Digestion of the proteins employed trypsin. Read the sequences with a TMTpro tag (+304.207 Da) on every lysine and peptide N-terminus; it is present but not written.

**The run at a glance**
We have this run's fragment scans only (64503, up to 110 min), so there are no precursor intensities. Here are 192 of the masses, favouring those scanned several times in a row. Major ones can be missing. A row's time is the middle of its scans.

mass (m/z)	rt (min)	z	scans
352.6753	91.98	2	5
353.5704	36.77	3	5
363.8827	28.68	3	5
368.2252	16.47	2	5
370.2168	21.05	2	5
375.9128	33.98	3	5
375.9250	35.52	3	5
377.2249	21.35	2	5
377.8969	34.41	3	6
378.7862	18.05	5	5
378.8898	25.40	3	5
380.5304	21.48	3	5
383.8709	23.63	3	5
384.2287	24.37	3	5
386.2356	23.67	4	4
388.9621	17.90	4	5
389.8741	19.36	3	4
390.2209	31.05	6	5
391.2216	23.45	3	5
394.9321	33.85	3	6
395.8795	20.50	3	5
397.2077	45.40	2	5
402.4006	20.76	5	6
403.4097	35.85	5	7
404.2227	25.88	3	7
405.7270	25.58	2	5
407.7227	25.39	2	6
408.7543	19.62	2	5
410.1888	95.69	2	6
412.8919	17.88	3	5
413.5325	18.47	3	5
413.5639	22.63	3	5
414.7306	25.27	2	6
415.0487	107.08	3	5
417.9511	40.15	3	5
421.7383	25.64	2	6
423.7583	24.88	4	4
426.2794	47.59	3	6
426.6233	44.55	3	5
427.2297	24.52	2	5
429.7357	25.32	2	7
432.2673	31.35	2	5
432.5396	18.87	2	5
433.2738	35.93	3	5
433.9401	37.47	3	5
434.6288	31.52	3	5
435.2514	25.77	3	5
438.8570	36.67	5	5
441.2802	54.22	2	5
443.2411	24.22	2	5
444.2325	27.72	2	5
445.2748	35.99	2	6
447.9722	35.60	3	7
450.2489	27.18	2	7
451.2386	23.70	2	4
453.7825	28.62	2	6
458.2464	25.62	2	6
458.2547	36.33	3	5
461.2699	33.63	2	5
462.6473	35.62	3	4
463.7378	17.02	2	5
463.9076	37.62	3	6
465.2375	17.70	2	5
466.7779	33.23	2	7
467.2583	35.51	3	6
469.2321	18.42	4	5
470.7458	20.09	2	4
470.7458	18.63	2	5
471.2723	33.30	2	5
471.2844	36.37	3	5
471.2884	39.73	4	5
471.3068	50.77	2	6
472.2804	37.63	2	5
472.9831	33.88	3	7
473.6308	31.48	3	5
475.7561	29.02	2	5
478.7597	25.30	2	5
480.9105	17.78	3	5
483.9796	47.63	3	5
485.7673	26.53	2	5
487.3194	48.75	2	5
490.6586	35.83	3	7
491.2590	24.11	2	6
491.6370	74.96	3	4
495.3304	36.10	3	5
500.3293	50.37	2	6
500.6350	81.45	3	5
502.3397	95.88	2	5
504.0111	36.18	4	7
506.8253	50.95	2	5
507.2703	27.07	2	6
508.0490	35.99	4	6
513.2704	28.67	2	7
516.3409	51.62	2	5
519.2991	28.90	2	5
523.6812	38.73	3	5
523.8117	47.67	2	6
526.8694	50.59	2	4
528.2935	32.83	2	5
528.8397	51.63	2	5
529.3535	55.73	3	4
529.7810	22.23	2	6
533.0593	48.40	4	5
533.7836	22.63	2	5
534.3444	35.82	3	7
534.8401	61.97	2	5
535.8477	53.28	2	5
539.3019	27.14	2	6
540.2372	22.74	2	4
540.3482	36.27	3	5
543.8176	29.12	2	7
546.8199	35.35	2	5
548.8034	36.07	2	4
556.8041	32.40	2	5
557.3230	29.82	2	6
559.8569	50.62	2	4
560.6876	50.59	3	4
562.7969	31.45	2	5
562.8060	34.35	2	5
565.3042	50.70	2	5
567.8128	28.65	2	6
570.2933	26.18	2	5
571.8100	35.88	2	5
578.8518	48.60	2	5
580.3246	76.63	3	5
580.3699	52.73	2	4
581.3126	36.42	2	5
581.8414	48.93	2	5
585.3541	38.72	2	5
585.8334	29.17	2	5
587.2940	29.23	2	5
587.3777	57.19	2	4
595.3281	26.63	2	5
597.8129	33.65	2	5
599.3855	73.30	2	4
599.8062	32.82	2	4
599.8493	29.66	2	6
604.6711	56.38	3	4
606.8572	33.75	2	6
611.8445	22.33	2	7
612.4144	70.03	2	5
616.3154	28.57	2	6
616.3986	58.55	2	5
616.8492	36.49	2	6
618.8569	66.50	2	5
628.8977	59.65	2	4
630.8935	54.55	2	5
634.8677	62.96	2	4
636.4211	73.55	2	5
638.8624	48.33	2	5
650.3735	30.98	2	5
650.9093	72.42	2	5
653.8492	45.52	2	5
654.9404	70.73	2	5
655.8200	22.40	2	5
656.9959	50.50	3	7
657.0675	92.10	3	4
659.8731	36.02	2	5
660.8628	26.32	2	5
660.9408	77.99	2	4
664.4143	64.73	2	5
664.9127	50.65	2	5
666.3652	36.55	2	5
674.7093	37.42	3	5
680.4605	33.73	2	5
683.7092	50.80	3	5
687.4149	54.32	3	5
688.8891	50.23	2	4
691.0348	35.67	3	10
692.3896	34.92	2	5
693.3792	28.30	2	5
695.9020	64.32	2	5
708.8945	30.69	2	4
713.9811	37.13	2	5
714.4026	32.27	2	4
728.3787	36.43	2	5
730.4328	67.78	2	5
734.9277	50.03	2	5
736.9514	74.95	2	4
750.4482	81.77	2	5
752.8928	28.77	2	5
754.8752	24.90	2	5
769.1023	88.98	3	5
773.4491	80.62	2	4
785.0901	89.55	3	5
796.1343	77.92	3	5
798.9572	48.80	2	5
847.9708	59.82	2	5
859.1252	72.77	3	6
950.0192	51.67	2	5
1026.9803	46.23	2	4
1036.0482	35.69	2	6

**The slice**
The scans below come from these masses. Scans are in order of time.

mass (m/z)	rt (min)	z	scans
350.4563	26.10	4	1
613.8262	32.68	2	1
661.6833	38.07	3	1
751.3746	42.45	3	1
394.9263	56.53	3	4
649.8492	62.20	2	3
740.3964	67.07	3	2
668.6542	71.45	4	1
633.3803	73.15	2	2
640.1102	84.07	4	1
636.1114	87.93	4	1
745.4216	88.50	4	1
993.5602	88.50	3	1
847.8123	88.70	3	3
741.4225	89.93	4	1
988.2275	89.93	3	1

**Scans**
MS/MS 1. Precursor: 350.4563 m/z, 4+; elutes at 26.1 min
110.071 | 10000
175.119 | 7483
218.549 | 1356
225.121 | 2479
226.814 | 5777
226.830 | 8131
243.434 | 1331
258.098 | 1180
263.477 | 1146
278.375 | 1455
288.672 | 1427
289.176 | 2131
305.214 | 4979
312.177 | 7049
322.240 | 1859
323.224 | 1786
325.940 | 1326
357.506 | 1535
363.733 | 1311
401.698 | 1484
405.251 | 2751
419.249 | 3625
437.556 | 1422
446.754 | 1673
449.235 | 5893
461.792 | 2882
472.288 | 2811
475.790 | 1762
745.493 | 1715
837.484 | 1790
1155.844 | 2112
Shortlist:
1) RFTQIHHR (0.98)
Assignments: H immonium 110.071 | y1 175.119 | y2 312.177 | y3 449.235 | whole tag 305.214 | b4++ 419.249 | y3++ 225.121 | b4 837.484 | b5++ 475.790

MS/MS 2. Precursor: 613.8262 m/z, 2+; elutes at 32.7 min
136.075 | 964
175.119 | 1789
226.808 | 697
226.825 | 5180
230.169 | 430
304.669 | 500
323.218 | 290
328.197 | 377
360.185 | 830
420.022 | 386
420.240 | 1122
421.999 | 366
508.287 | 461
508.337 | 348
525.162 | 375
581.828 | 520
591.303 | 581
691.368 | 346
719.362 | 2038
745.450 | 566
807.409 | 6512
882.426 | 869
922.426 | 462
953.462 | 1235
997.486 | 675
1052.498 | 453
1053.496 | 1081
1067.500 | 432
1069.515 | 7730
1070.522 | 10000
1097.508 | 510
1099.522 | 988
Shortlist:
1) DGNQYAVR (0.95)
Assignments: y7 807.409 | b4 719.362 | y1 175.119 | b6 953.462 | b1 420.240 | Y immonium 136.075 | b5 882.426 | b3 591.303 | y4 508.287 | y3-NH3 328.197 | a4 691.368

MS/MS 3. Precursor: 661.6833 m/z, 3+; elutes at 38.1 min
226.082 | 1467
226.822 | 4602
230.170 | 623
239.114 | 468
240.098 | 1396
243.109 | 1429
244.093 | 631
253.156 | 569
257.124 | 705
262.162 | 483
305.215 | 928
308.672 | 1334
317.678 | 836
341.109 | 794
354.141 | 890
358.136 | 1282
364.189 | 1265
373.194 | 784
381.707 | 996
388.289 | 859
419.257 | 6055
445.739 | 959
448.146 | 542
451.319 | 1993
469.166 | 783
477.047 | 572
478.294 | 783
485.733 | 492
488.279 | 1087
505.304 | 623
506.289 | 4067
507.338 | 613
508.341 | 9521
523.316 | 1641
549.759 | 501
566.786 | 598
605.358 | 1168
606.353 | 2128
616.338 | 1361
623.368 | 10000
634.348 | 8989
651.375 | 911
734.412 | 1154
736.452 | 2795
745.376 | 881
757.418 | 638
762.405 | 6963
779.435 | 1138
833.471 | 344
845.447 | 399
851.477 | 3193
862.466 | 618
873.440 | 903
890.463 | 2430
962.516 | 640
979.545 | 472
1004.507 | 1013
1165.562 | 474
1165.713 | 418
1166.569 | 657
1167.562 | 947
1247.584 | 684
Shortlist:
1) NSQQQNQDLN[Deamidated]GK (0.99)
Assignments: y3 623.368 | y2 508.341 | b3 634.348 | b4 762.405 | b1 419.257 | b2 506.289 | y5 851.477 | y4 736.452 | b5 890.463 | a3 606.353 | y1 451.319 | internal-QN 243.109 | b3-H2O 616.338 | internal-NQD 358.136 | y3-H2O 605.358 | a4 734.412 | b2-H2O 488.279 | b6 1004.507 | whole tag 305.215 | b5-NH3 873.440 | b4-NH3 745.376 | a2 478.294 | internal-QQ 257.124 | b8 1247.584 | y6-NH3 962.516 | internal-QD 244.093 | a5 862.466 | y6 979.545 | y5-H2O 833.471

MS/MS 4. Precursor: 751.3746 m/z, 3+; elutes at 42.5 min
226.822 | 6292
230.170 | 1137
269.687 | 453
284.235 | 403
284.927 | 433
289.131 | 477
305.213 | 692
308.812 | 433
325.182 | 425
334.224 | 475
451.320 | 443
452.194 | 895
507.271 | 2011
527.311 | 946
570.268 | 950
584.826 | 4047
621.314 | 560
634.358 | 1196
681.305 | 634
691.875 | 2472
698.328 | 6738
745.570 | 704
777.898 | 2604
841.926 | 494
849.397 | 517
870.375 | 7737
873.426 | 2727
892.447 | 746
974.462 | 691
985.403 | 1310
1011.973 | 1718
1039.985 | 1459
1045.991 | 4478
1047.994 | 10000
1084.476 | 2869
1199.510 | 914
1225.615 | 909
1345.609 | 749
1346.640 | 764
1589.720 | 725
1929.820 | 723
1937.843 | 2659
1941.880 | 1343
Shortlist:
1) SDNKDVDGDQTYMR (0.99)
Assignments: y7 870.375 | y5 698.328 | b5++ 584.826 | y9 1084.476 | y12++ 873.426 | b9++ 777.898 | b7++ 691.875 | b2 507.271 | y8 985.403 | b6++ 634.358 | y4 570.268 | b4++ 527.311 | y10 1199.510 | y3-NH3 452.194 | b11++ 892.447 | whole tag 305.213 | y5-NH3 681.305 | b3 621.314 | b10++ 841.926 | y2-NH3 289.131

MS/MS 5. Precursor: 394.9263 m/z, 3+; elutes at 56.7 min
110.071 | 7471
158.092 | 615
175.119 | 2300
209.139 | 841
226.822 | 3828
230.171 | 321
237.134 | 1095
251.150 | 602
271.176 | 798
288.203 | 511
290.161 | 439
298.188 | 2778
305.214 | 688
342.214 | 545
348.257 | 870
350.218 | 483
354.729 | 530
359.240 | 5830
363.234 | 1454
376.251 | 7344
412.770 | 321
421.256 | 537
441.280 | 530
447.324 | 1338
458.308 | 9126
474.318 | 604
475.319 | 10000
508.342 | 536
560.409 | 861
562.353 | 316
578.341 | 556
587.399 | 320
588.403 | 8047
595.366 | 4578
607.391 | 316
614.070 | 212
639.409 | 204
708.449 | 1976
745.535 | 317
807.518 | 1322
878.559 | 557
Shortlist:
1) AVLHVALR (0.99)
Assignments: b2 475.319 | y4 458.308 | b3 588.403 | H immonium 110.071 | b1 376.251 | y3 359.240 | y5 595.366 | y5++ 298.188 | y1 175.119 | y6 708.449 | b4++ 363.234 | a2 447.324 | y7 807.518 | internal-HV 237.134 | a1 348.257 | a3 560.409 | internal-HV-CO 209.139 | y2-NH3 271.176 | whole tag 305.214 | y1-NH3 158.092 | internal-LH 251.150 | y5-NH3 578.341 | y3-NH3 342.214 | internal-LHVA 421.256 | y6++ 354.729 | y4-NH3 441.280 | y2 288.203 | internal-VLH 350.218 | b5++ 412.770

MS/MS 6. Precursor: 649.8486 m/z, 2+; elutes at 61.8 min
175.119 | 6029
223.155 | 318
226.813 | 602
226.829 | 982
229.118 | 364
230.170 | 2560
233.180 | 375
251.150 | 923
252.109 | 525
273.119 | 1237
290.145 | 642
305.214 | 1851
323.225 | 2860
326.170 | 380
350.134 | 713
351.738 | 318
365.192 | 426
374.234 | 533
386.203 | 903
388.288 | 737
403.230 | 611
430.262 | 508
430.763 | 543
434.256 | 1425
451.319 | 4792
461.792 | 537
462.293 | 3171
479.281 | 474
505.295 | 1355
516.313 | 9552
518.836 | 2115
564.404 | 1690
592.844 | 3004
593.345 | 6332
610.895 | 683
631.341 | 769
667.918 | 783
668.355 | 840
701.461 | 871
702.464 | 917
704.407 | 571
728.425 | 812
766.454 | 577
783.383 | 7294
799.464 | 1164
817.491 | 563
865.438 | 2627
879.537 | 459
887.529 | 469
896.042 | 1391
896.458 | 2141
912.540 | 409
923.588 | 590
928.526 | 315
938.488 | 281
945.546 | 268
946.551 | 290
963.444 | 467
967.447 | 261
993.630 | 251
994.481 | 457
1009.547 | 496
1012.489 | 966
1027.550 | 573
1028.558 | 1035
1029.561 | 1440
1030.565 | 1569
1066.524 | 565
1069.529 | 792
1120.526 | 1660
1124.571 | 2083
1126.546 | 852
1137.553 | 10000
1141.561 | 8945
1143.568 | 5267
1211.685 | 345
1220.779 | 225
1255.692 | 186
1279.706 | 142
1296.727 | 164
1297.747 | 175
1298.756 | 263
Shortlist:
1) EAYDILDR (0.99)
Assignments: y4 516.313 | b4 783.383 | y1 175.119 | y7 865.438 | b5 896.458 | b7 1124.571 | whole tag 305.214 | b1 434.256 | b2 505.295 | y2-NH3 273.119 | y3-NH3 386.203 | b3 668.355 | y5 631.341 | internal-AYD 350.134 | y2 290.145 | y3 403.230 | b6 1009.547

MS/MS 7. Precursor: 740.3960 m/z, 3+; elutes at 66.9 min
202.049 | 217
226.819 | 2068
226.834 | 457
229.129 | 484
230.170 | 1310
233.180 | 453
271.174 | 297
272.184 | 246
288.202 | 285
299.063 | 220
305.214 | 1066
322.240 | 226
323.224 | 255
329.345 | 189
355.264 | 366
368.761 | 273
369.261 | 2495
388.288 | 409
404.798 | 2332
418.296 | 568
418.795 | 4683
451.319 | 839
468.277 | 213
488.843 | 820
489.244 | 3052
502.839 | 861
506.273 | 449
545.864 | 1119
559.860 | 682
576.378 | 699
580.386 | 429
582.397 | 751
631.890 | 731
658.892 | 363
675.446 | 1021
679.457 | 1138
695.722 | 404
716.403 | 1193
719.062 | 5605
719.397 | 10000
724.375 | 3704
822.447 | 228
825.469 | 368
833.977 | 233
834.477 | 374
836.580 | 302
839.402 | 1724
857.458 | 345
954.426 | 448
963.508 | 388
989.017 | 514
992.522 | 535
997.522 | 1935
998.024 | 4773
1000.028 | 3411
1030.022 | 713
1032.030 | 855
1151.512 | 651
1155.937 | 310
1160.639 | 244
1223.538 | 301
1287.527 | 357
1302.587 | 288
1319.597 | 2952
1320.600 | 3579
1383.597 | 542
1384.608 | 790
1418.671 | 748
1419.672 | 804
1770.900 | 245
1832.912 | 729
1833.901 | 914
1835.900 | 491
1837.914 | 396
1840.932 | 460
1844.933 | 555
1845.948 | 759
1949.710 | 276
Shortlist:
1) KVPANM[Oxidation]DDFAW[Dioxidation]LR (0.90)
Assignments: parent-CH4SO+++ 13C 719.397 | parent-CH4SO+++ 719.062 | b2++ 418.795 | y5 724.375 | y11-CH4SO 13C 1320.600 | y3-NH3 489.244 | y11-CH4SO 1319.597 | b1++ 369.261 | y6 839.402 | whole tag 305.214 | b4++ 502.839 | y12-CH4SO 13C 1419.672 | y11 13C 1384.608 | y12-CH4SO 1418.671 | b5++ 559.860 | y9-CH4SO 1151.512 | y11 1383.597 | y3 506.273 | y7 954.426 | b10++ 857.458 | b2 836.580 | y2-NH3 271.174 | y2 288.202

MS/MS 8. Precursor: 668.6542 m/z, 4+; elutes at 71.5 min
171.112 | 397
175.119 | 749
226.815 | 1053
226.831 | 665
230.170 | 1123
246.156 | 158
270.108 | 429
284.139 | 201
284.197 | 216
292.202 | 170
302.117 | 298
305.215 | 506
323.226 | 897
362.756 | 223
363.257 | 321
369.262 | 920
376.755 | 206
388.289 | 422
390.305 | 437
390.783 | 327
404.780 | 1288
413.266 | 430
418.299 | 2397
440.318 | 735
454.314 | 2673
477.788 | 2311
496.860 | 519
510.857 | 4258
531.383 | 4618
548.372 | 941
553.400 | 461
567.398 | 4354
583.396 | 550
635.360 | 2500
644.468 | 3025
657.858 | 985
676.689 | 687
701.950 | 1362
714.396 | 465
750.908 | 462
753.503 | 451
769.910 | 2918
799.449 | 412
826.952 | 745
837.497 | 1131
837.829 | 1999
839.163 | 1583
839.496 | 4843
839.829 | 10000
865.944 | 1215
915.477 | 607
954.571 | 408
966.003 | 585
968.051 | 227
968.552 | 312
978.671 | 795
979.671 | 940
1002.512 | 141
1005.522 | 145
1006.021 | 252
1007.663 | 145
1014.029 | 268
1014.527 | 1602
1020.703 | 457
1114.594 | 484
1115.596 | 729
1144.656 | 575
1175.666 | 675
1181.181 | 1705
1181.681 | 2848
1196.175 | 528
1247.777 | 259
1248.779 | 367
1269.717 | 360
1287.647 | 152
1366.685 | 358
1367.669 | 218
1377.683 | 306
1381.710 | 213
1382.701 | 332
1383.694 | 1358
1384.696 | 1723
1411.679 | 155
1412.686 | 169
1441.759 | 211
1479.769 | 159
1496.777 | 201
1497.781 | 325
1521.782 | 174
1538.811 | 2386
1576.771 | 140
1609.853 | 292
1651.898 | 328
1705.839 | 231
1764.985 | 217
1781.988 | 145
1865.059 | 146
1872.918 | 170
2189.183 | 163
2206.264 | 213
Shortlist:
1) KAVLLPGDLSDEKFAR (0.99)
Assignments: b5++ 567.398 | b4++ 510.857 | y11++ 769.910 | b3++ 454.314 | y8++ 635.360 | y11 1538.811 | y5++ 477.788 | b8++ 701.950 | b2++ 404.780 | b1++ 369.262 | y1 175.119 | whole tag 305.215 | b4 1020.703 | y4++ 413.266 | internal-PGD 270.108 | y5 954.571 | y8 1269.717 | y12 1651.898 | y15++ 13C 968.552 | y15++ 968.051 | y13 1764.985 | internal-AVL 284.197 | y10 1441.759 | y11-NH3 1521.782 | y2 246.156

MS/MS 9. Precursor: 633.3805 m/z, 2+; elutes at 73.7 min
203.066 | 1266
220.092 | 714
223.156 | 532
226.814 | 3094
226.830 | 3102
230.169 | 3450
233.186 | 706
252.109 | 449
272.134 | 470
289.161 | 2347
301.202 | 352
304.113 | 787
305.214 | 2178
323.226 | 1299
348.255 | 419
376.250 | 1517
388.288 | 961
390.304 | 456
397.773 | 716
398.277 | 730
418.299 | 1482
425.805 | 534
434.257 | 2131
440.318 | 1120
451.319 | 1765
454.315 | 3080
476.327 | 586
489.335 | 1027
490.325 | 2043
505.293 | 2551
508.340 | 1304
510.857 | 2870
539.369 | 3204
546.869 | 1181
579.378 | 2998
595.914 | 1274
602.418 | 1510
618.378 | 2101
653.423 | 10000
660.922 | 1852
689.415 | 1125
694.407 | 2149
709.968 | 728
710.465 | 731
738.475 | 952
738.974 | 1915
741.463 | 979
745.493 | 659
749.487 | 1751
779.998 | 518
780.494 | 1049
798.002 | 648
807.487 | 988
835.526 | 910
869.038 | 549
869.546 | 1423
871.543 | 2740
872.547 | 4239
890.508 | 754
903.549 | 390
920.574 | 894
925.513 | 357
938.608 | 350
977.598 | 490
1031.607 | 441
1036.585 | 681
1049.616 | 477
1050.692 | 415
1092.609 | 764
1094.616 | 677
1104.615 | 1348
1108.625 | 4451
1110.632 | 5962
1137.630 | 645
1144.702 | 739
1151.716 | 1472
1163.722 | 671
Shortlist:
1) ALLFVENR (0.90)
Assignments: y2 289.161 | whole tag 305.214 | b4 749.487 | b1 376.250 | b3 602.418 | b2 489.335 | y7 890.508 | b6 977.598 | y2-NH3 272.134 | a1 348.255
Apparently also in the isolation window: LKELIDAGK [z=3] - y1 451.319 | y2 508.340 | y3 579.378 | y4 694.407 | y5 807.487 | y6 920.574 | y7 1049.616

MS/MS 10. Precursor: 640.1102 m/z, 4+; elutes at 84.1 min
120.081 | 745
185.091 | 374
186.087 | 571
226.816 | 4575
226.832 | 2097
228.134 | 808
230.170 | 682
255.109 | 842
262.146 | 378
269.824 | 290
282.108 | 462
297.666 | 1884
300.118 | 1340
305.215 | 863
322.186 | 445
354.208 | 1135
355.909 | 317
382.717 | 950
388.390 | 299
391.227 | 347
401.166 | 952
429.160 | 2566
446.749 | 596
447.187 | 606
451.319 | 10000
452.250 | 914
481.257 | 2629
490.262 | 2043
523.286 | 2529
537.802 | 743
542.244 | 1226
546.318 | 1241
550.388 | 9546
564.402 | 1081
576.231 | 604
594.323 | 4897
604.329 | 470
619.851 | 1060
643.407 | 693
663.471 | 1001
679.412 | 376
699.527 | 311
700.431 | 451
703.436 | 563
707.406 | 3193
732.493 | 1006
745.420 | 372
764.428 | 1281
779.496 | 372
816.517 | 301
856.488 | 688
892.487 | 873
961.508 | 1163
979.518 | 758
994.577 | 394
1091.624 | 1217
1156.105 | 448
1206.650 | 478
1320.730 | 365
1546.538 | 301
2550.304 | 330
Shortlist:
1) M[Oxidation]AALGQSIGGIFPSDEIVK (0.99)
Assignments: y1 451.319 | y2 550.388 | b3 594.323 | b4 707.406 | internal-PSDE 429.160 | b2 523.286 | internal-PSD 300.118 | b5 764.428 | y7++ 546.318 | internal-PSDEI 542.244 | y7 1091.624 | b7-H2O 961.508 | y8++ 619.851 | y3 663.471 | b1 452.250 | b6 892.487 | whole tag 305.215 | internal-IGG 228.134 | b7 979.518 | F immonium 120.081 | y7-NH3++ 537.802 | b4-CH4SO 643.407 | internal-FPSD 447.187 | internal-GQ 186.087 | b10 1206.650 | internal-PSD-H2O 282.108 | b5-CH4SO 700.431 | y6 994.577 | a4 679.412 | internal-PS 185.091

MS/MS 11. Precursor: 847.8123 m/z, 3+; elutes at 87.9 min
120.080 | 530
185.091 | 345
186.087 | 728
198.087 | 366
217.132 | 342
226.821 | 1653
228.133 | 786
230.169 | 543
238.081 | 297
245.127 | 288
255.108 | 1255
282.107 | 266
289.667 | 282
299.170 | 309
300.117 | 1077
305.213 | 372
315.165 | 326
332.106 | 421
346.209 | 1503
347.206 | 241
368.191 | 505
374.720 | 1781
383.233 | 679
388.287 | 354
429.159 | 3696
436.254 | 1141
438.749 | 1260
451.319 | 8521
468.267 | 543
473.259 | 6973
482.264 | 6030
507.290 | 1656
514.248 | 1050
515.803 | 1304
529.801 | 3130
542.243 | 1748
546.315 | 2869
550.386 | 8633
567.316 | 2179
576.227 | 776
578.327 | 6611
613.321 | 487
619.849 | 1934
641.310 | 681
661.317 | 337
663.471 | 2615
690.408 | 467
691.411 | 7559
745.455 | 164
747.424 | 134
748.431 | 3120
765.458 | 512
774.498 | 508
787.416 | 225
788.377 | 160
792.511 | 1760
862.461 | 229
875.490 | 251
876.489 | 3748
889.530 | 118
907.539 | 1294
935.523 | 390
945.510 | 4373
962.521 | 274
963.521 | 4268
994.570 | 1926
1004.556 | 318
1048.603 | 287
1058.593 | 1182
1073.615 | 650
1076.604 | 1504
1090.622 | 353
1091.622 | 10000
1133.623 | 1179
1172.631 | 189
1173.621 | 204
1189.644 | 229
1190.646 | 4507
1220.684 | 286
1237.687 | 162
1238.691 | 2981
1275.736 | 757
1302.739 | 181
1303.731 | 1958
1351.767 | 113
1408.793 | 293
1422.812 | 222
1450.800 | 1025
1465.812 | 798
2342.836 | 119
Relative to scan 10, this peptide measures about 16.00 Da lighter. The peaks in common include scan 10's y1, y2, y3, y6, y7, y7++ and y8++. Moved by the same mass: scan 10's b1 to 436.254, b2 to 507.290, b3 to 578.327, b4 to 691.411, b5 to 748.431.
Shortlist:
1) MAALGQSIGGIFPSDEIVK (0.99)
Assignments: y7 1091.622 | y2 550.386 | y1 451.319 | b4 691.411 | b3 578.327 | b10 1190.646 | b7-H2O 945.510 | b7 963.521 | b6 876.489 | internal-PSDE 429.159 | b5 748.431 | y8 1238.691 | y7++ 546.315 | y3 663.471 | b11 1303.731 | y8++ 619.849 | y6 994.570 | y4 792.511 | internal-PSDEI 542.243 | b2 507.290 | b8 1076.604 | y5 907.539 | b8-H2O 1058.593 | b9 1133.623 | b1 436.254 | internal-PSD 300.117 | b12 1450.800 | y11 1465.812 | internal-IGG 228.133 | a11 1275.736 | internal-GQ 186.087 | internal-PSDEIV 641.310 | y7-H2O 1073.615 | F immonium 120.080 | y4-H2O 774.498 | internal-SDE 332.106 | a7 935.523 | whole tag 305.213 | internal-PS 185.091 | internal-FP-CO 217.132 | internal-SIGG 315.165 | internal-LGQ 299.170 | y10 1408.793 | internal-FP 245.127 | a8 1048.603 | y8-H2O 1220.684 | internal-PSD-H2O 282.107 | a12 1422.812 | b10-NH3 1173.621 | b10-H2O 1172.631 | y5-H2O 889.530 | y9 1351.767

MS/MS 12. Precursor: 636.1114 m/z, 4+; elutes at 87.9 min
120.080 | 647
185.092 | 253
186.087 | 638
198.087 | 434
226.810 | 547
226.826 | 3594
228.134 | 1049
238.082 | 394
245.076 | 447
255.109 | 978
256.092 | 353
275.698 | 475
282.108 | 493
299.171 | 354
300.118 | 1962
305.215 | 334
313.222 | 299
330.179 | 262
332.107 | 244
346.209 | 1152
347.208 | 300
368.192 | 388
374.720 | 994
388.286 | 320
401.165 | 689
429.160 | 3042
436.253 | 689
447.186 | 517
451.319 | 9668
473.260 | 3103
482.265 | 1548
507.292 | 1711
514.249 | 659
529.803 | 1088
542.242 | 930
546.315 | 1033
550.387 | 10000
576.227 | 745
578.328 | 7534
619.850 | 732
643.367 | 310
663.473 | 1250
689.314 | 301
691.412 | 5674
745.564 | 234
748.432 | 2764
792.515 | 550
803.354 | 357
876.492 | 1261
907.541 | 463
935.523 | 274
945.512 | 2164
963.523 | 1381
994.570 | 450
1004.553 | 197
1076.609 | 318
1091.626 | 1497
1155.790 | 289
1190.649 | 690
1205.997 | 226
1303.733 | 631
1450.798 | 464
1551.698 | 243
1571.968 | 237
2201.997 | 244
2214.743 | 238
Same neutral mass as scan 11, at another charge and at about the same time. Shared peaks include that scan's y2, y3, y4, y5, y6, y7, y7++ and y8++.
Shortlist:
1) MAALGQSIGGIFPSDEIVK (0.99)
Assignments: y2 550.387 | y1 451.319 | b3 578.328 | b4 691.412 | internal-PSDE 429.160 | b5 748.432 | b7-H2O 945.512 | internal-PSD 300.118 | b2 507.292 | y7 1091.626 | b7 963.523 | b6 876.492 | y3 663.473 | internal-IGG 228.134 | y7++ 546.315 | internal-PSDEI 542.242 | y8++ 619.850 | b10 1190.649 | b1 436.253 | F immonium 120.080 | internal-GQ 186.087 | b11 1303.733 | y4 792.515 | internal-FPSD 447.186 | internal-PSD-H2O 282.108 | y2++ 275.698 | b12 1450.798 | y5 907.541 | y6 994.570 | internal-DE 245.076 | internal-LGQ 299.171 | whole tag 305.215 | b8 1076.609 | a7 935.523 | internal-PS 185.092 | internal-SDE 332.107

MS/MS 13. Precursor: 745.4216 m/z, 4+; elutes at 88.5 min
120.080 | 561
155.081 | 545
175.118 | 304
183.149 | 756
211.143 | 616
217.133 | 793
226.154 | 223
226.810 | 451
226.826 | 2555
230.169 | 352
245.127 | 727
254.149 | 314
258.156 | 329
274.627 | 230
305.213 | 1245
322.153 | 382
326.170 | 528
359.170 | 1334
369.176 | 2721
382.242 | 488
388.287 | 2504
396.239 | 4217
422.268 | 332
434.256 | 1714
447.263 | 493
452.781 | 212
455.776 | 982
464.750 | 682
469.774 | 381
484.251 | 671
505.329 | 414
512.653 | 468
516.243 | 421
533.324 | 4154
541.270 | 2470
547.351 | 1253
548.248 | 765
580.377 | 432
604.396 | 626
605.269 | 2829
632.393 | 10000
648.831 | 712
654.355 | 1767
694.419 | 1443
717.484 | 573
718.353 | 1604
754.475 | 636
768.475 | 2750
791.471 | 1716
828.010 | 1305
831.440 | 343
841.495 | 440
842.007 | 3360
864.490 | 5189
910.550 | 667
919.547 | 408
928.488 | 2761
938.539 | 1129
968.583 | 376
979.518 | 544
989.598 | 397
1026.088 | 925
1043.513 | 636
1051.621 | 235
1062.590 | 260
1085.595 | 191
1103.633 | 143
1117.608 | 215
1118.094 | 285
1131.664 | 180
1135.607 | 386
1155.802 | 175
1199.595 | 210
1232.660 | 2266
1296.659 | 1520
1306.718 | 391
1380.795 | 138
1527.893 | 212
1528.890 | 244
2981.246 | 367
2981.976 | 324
Shortlist:
1) EVVLPFNKFPGVDPLLGPEM[Oxidation]R (0.99)
Assignments: b3 632.393 | y8-CH4SO 864.490 | b2 533.324 | b9++ 842.007 | y5 605.269 | y8 928.488 | b8++ 768.475 | internal-PGVD 369.176 | y5-CH4SO 541.270 | y12-CH4SO 1232.660 | y6-CH4SO 654.355 | internal-PFNK 791.471 | b1 434.256 | y6 718.353 | y12 1296.659 | internal-FNK 694.419 | internal-PFN 359.170 | internal-NK 547.351 | whole tag 305.213 | internal-PFNKF 938.539 | b13++ 1026.088 | internal-PF-CO 217.133 | y4 548.248 | internal-LP-CO 183.149 | internal-PF 245.127 | y12++ 648.831 | y8++ 464.750 | y4-CH4SO 484.251 | y9 1043.513 | a3 604.396 | internal-LP 211.143 | F immonium 120.080 | internal-PG 155.081 | y9-CH4SO 979.518 | internal-DPL 326.170 | internal-KF 580.377 | a2 505.329 | b6 989.598 | y11-CH4SO 1135.607 | y2 322.153 | b12++ 968.583 | y7 831.440 | y2-CH4SO 258.156 | internal-PGV 254.149 | y1 175.118 | y4++ 274.627 | y17++ 1117.608 | y11 1199.595 | y17-CH4SO++ 1085.595 | b7 1103.633

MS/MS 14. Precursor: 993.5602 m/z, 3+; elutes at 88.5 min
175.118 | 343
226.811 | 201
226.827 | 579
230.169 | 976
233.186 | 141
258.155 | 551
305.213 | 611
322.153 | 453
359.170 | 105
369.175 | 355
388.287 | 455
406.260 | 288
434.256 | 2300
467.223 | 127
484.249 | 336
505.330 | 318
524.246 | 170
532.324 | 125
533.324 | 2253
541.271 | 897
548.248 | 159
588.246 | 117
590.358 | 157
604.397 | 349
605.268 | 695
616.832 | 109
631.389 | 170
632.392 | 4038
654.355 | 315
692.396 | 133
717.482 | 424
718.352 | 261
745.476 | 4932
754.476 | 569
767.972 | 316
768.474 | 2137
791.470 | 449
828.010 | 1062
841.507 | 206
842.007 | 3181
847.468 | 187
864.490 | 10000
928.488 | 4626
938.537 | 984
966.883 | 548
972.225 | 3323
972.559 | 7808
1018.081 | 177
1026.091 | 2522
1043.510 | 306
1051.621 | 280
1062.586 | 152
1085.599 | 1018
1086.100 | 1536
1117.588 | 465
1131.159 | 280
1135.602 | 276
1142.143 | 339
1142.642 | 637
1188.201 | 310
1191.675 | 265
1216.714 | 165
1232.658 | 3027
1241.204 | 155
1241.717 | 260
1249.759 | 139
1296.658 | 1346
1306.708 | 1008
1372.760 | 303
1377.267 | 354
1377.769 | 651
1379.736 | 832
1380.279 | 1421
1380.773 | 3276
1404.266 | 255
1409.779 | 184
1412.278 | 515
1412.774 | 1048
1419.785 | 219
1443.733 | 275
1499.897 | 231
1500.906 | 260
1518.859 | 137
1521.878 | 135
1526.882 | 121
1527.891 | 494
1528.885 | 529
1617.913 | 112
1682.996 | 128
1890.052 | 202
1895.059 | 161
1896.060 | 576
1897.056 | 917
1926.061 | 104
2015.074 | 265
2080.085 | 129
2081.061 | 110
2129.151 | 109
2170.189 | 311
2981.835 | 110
Same neutral mass as scan 13, at another charge and at about the same time. Recurring here: that scan's y2, y4, y5, y6, y8, y9, y12 and y17++.
Shortlist:
1) EVVLPFNKFPGVDPLLGPEM[Oxidation]R (0.99)
Assignments: y8-CH4SO 864.490 | parent-CH4SO+++ 13C 972.559 | b4 745.476 | y8 928.488 | b3 632.392 | parent-CH4SO+++ 972.225 | b9++ 842.007 | y12-CH4SO 1232.658 | b13++ 1026.091 | b1 434.256 | b2 533.324 | b8++ 768.474 | y17-CH4SO++ 13C 1086.100 | y12 1296.658 | y17-CH4SO++ 1085.599 | internal-PFNKF 938.537 | y5-CH4SO 541.271 | y13-CH4SO 1379.736 | y5 605.268 | whole tag 305.213 | y2-CH4SO 258.155 | y17++ 1117.588 | y2 322.153 | internal-PFNK 791.470 | a4 717.482 | internal-PGVD 369.175 | a3 604.397 | y1 175.118 | y4-CH4SO 484.249 | a2 505.330 | y6-CH4SO 654.355 | y17-CH4SO 2170.189 | y9 1043.510 | a1 406.260 | b15++ 1131.159 | y11-CH4SO 1135.602 | y13 1443.733 | y6 718.352 | y4 548.248 | b9 1682.996 | y5-NH3 588.246 | internal-PFN 359.170 | y15-CH4SO 1926.061

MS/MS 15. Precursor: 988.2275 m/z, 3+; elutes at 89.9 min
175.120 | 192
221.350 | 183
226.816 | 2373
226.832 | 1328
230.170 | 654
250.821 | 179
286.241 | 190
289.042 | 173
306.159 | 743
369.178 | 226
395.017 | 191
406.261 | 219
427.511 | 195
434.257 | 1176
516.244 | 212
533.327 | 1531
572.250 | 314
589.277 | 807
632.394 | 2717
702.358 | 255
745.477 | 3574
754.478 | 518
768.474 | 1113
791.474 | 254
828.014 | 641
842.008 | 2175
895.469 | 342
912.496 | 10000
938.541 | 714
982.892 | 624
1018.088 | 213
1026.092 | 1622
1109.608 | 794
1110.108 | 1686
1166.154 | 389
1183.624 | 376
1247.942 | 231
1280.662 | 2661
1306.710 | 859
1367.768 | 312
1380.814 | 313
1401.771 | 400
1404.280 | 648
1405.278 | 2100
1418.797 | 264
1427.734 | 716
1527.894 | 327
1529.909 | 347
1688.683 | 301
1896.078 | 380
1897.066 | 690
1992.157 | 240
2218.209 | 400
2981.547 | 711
Against scan 13, this peptide measures about 16.00 Da lighter. The peaks in common include that scan's b1, b2, b3, b8++, b9++, b13++ and y1. Moved by the same mass: that scan's y2 to 306.159, y5 to 589.277, y6 to 702.358, y8 to 912.496, y11 to 1183.624.
Shortlist:
1) EVVLPFNKFPGVDPLLGPEMR (0.99)
Assignments: y8 912.496 | b4 745.477 | b3 632.394 | y12 1280.662 | b9++ 842.008 | y17++ 13C 1110.108 | b13++ 1026.092 | b2 533.327 | b1 434.257 | b8++ 768.474 | y5 589.277 | y17++ 1109.608 | y2 306.159 | y13 1427.734 | internal-PFNKF 938.541 | y17 2218.209 | y18++ 1166.154 | y11 1183.624 | y8-NH3 895.469 | y5-NH3 572.250 | y6 702.358 | internal-PFNK 791.474 | internal-PGVD 369.178 | a1 406.261 | y1 175.120

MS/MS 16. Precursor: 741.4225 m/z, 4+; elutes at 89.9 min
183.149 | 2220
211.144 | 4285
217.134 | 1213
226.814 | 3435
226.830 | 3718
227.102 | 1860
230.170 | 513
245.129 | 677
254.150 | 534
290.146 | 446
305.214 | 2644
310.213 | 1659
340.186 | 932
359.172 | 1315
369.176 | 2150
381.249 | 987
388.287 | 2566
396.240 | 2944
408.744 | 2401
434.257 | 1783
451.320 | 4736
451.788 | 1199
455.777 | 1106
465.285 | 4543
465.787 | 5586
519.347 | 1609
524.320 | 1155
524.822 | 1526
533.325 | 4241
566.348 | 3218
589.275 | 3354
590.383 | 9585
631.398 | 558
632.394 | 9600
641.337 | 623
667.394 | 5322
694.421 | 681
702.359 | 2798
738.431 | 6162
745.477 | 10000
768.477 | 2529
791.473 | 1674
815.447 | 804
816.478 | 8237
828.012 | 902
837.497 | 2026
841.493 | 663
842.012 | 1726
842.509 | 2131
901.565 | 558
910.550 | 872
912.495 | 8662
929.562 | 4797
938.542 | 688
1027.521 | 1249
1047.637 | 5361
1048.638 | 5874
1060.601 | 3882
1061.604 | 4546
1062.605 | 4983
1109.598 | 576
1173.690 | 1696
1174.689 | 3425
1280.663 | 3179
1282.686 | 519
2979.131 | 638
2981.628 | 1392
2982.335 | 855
Same neutral mass as scan 15, at another charge and at about the same time. Shared peaks include scan 15's b4, b8++, b9++, y5, y6, y8, y12 and y17++.
Shortlist:
1) EVVLPFNKFPGVDPLLGPEMR (0.99)
Assignments: b4 745.477 | b3 632.394 | y8 912.495 | b2 533.325 | y5 589.275 | y12 1280.663 | y6 702.359 | whole tag 305.214 | b8++ 768.477 | internal-PGVD 369.176 | b9++ 13C 842.509 | b1 434.257 | b9++ 842.012 | internal-PFNK 791.473 | internal-VLP 310.213 | internal-PFN 359.172 | y9 1027.521 | internal-PLLG 381.249 | y7 815.447 | internal-PFNKF 938.542 | internal-FNK 694.421 | internal-FNKF 841.493 | y17++ 1109.598 | internal-PGV 254.150
Apparently also in the isolation window: TLAPEIMIPLVATDK [z=3] - y1 451.320 | b2 519.347 | y2 566.348 | b3 590.383 | y3 667.394 | y4 738.431 | b5 816.478 | y5 837.497 | b6 929.562 | y7 1047.637 | b7 1060.601 | b8 1173.690

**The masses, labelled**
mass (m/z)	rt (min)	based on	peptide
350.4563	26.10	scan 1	RFTQIHHR
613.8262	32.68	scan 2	DGNQYAVR
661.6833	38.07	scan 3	NSQQQNQDLN[Deamidated]GK
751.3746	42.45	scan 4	SDNKDVDGDQTYMR
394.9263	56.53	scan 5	AVLHVALR
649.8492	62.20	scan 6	EAYDILDR
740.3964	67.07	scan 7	KVPANM[Oxidation]DDFAW[Dioxidation]LR
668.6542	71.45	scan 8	KAVLLPGDLSDEKFAR
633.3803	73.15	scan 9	ALLFVENR
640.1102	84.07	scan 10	M[Oxidation]AALGQSIGGIFPSDEIVK
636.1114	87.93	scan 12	MAALGQSIGGIFPSDEIVK
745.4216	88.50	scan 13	EVVLPFNKFPGVDPLLGPEM[Oxidation]R
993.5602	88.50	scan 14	EVVLPFNKFPGVDPLLGPEM[Oxidation]R
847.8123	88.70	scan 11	MAALGQSIGGIFPSDEIVK
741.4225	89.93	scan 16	EVVLPFNKFPGVDPLLGPEMR
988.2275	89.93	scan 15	EVVLPFNKFPGVDPLLGPEMR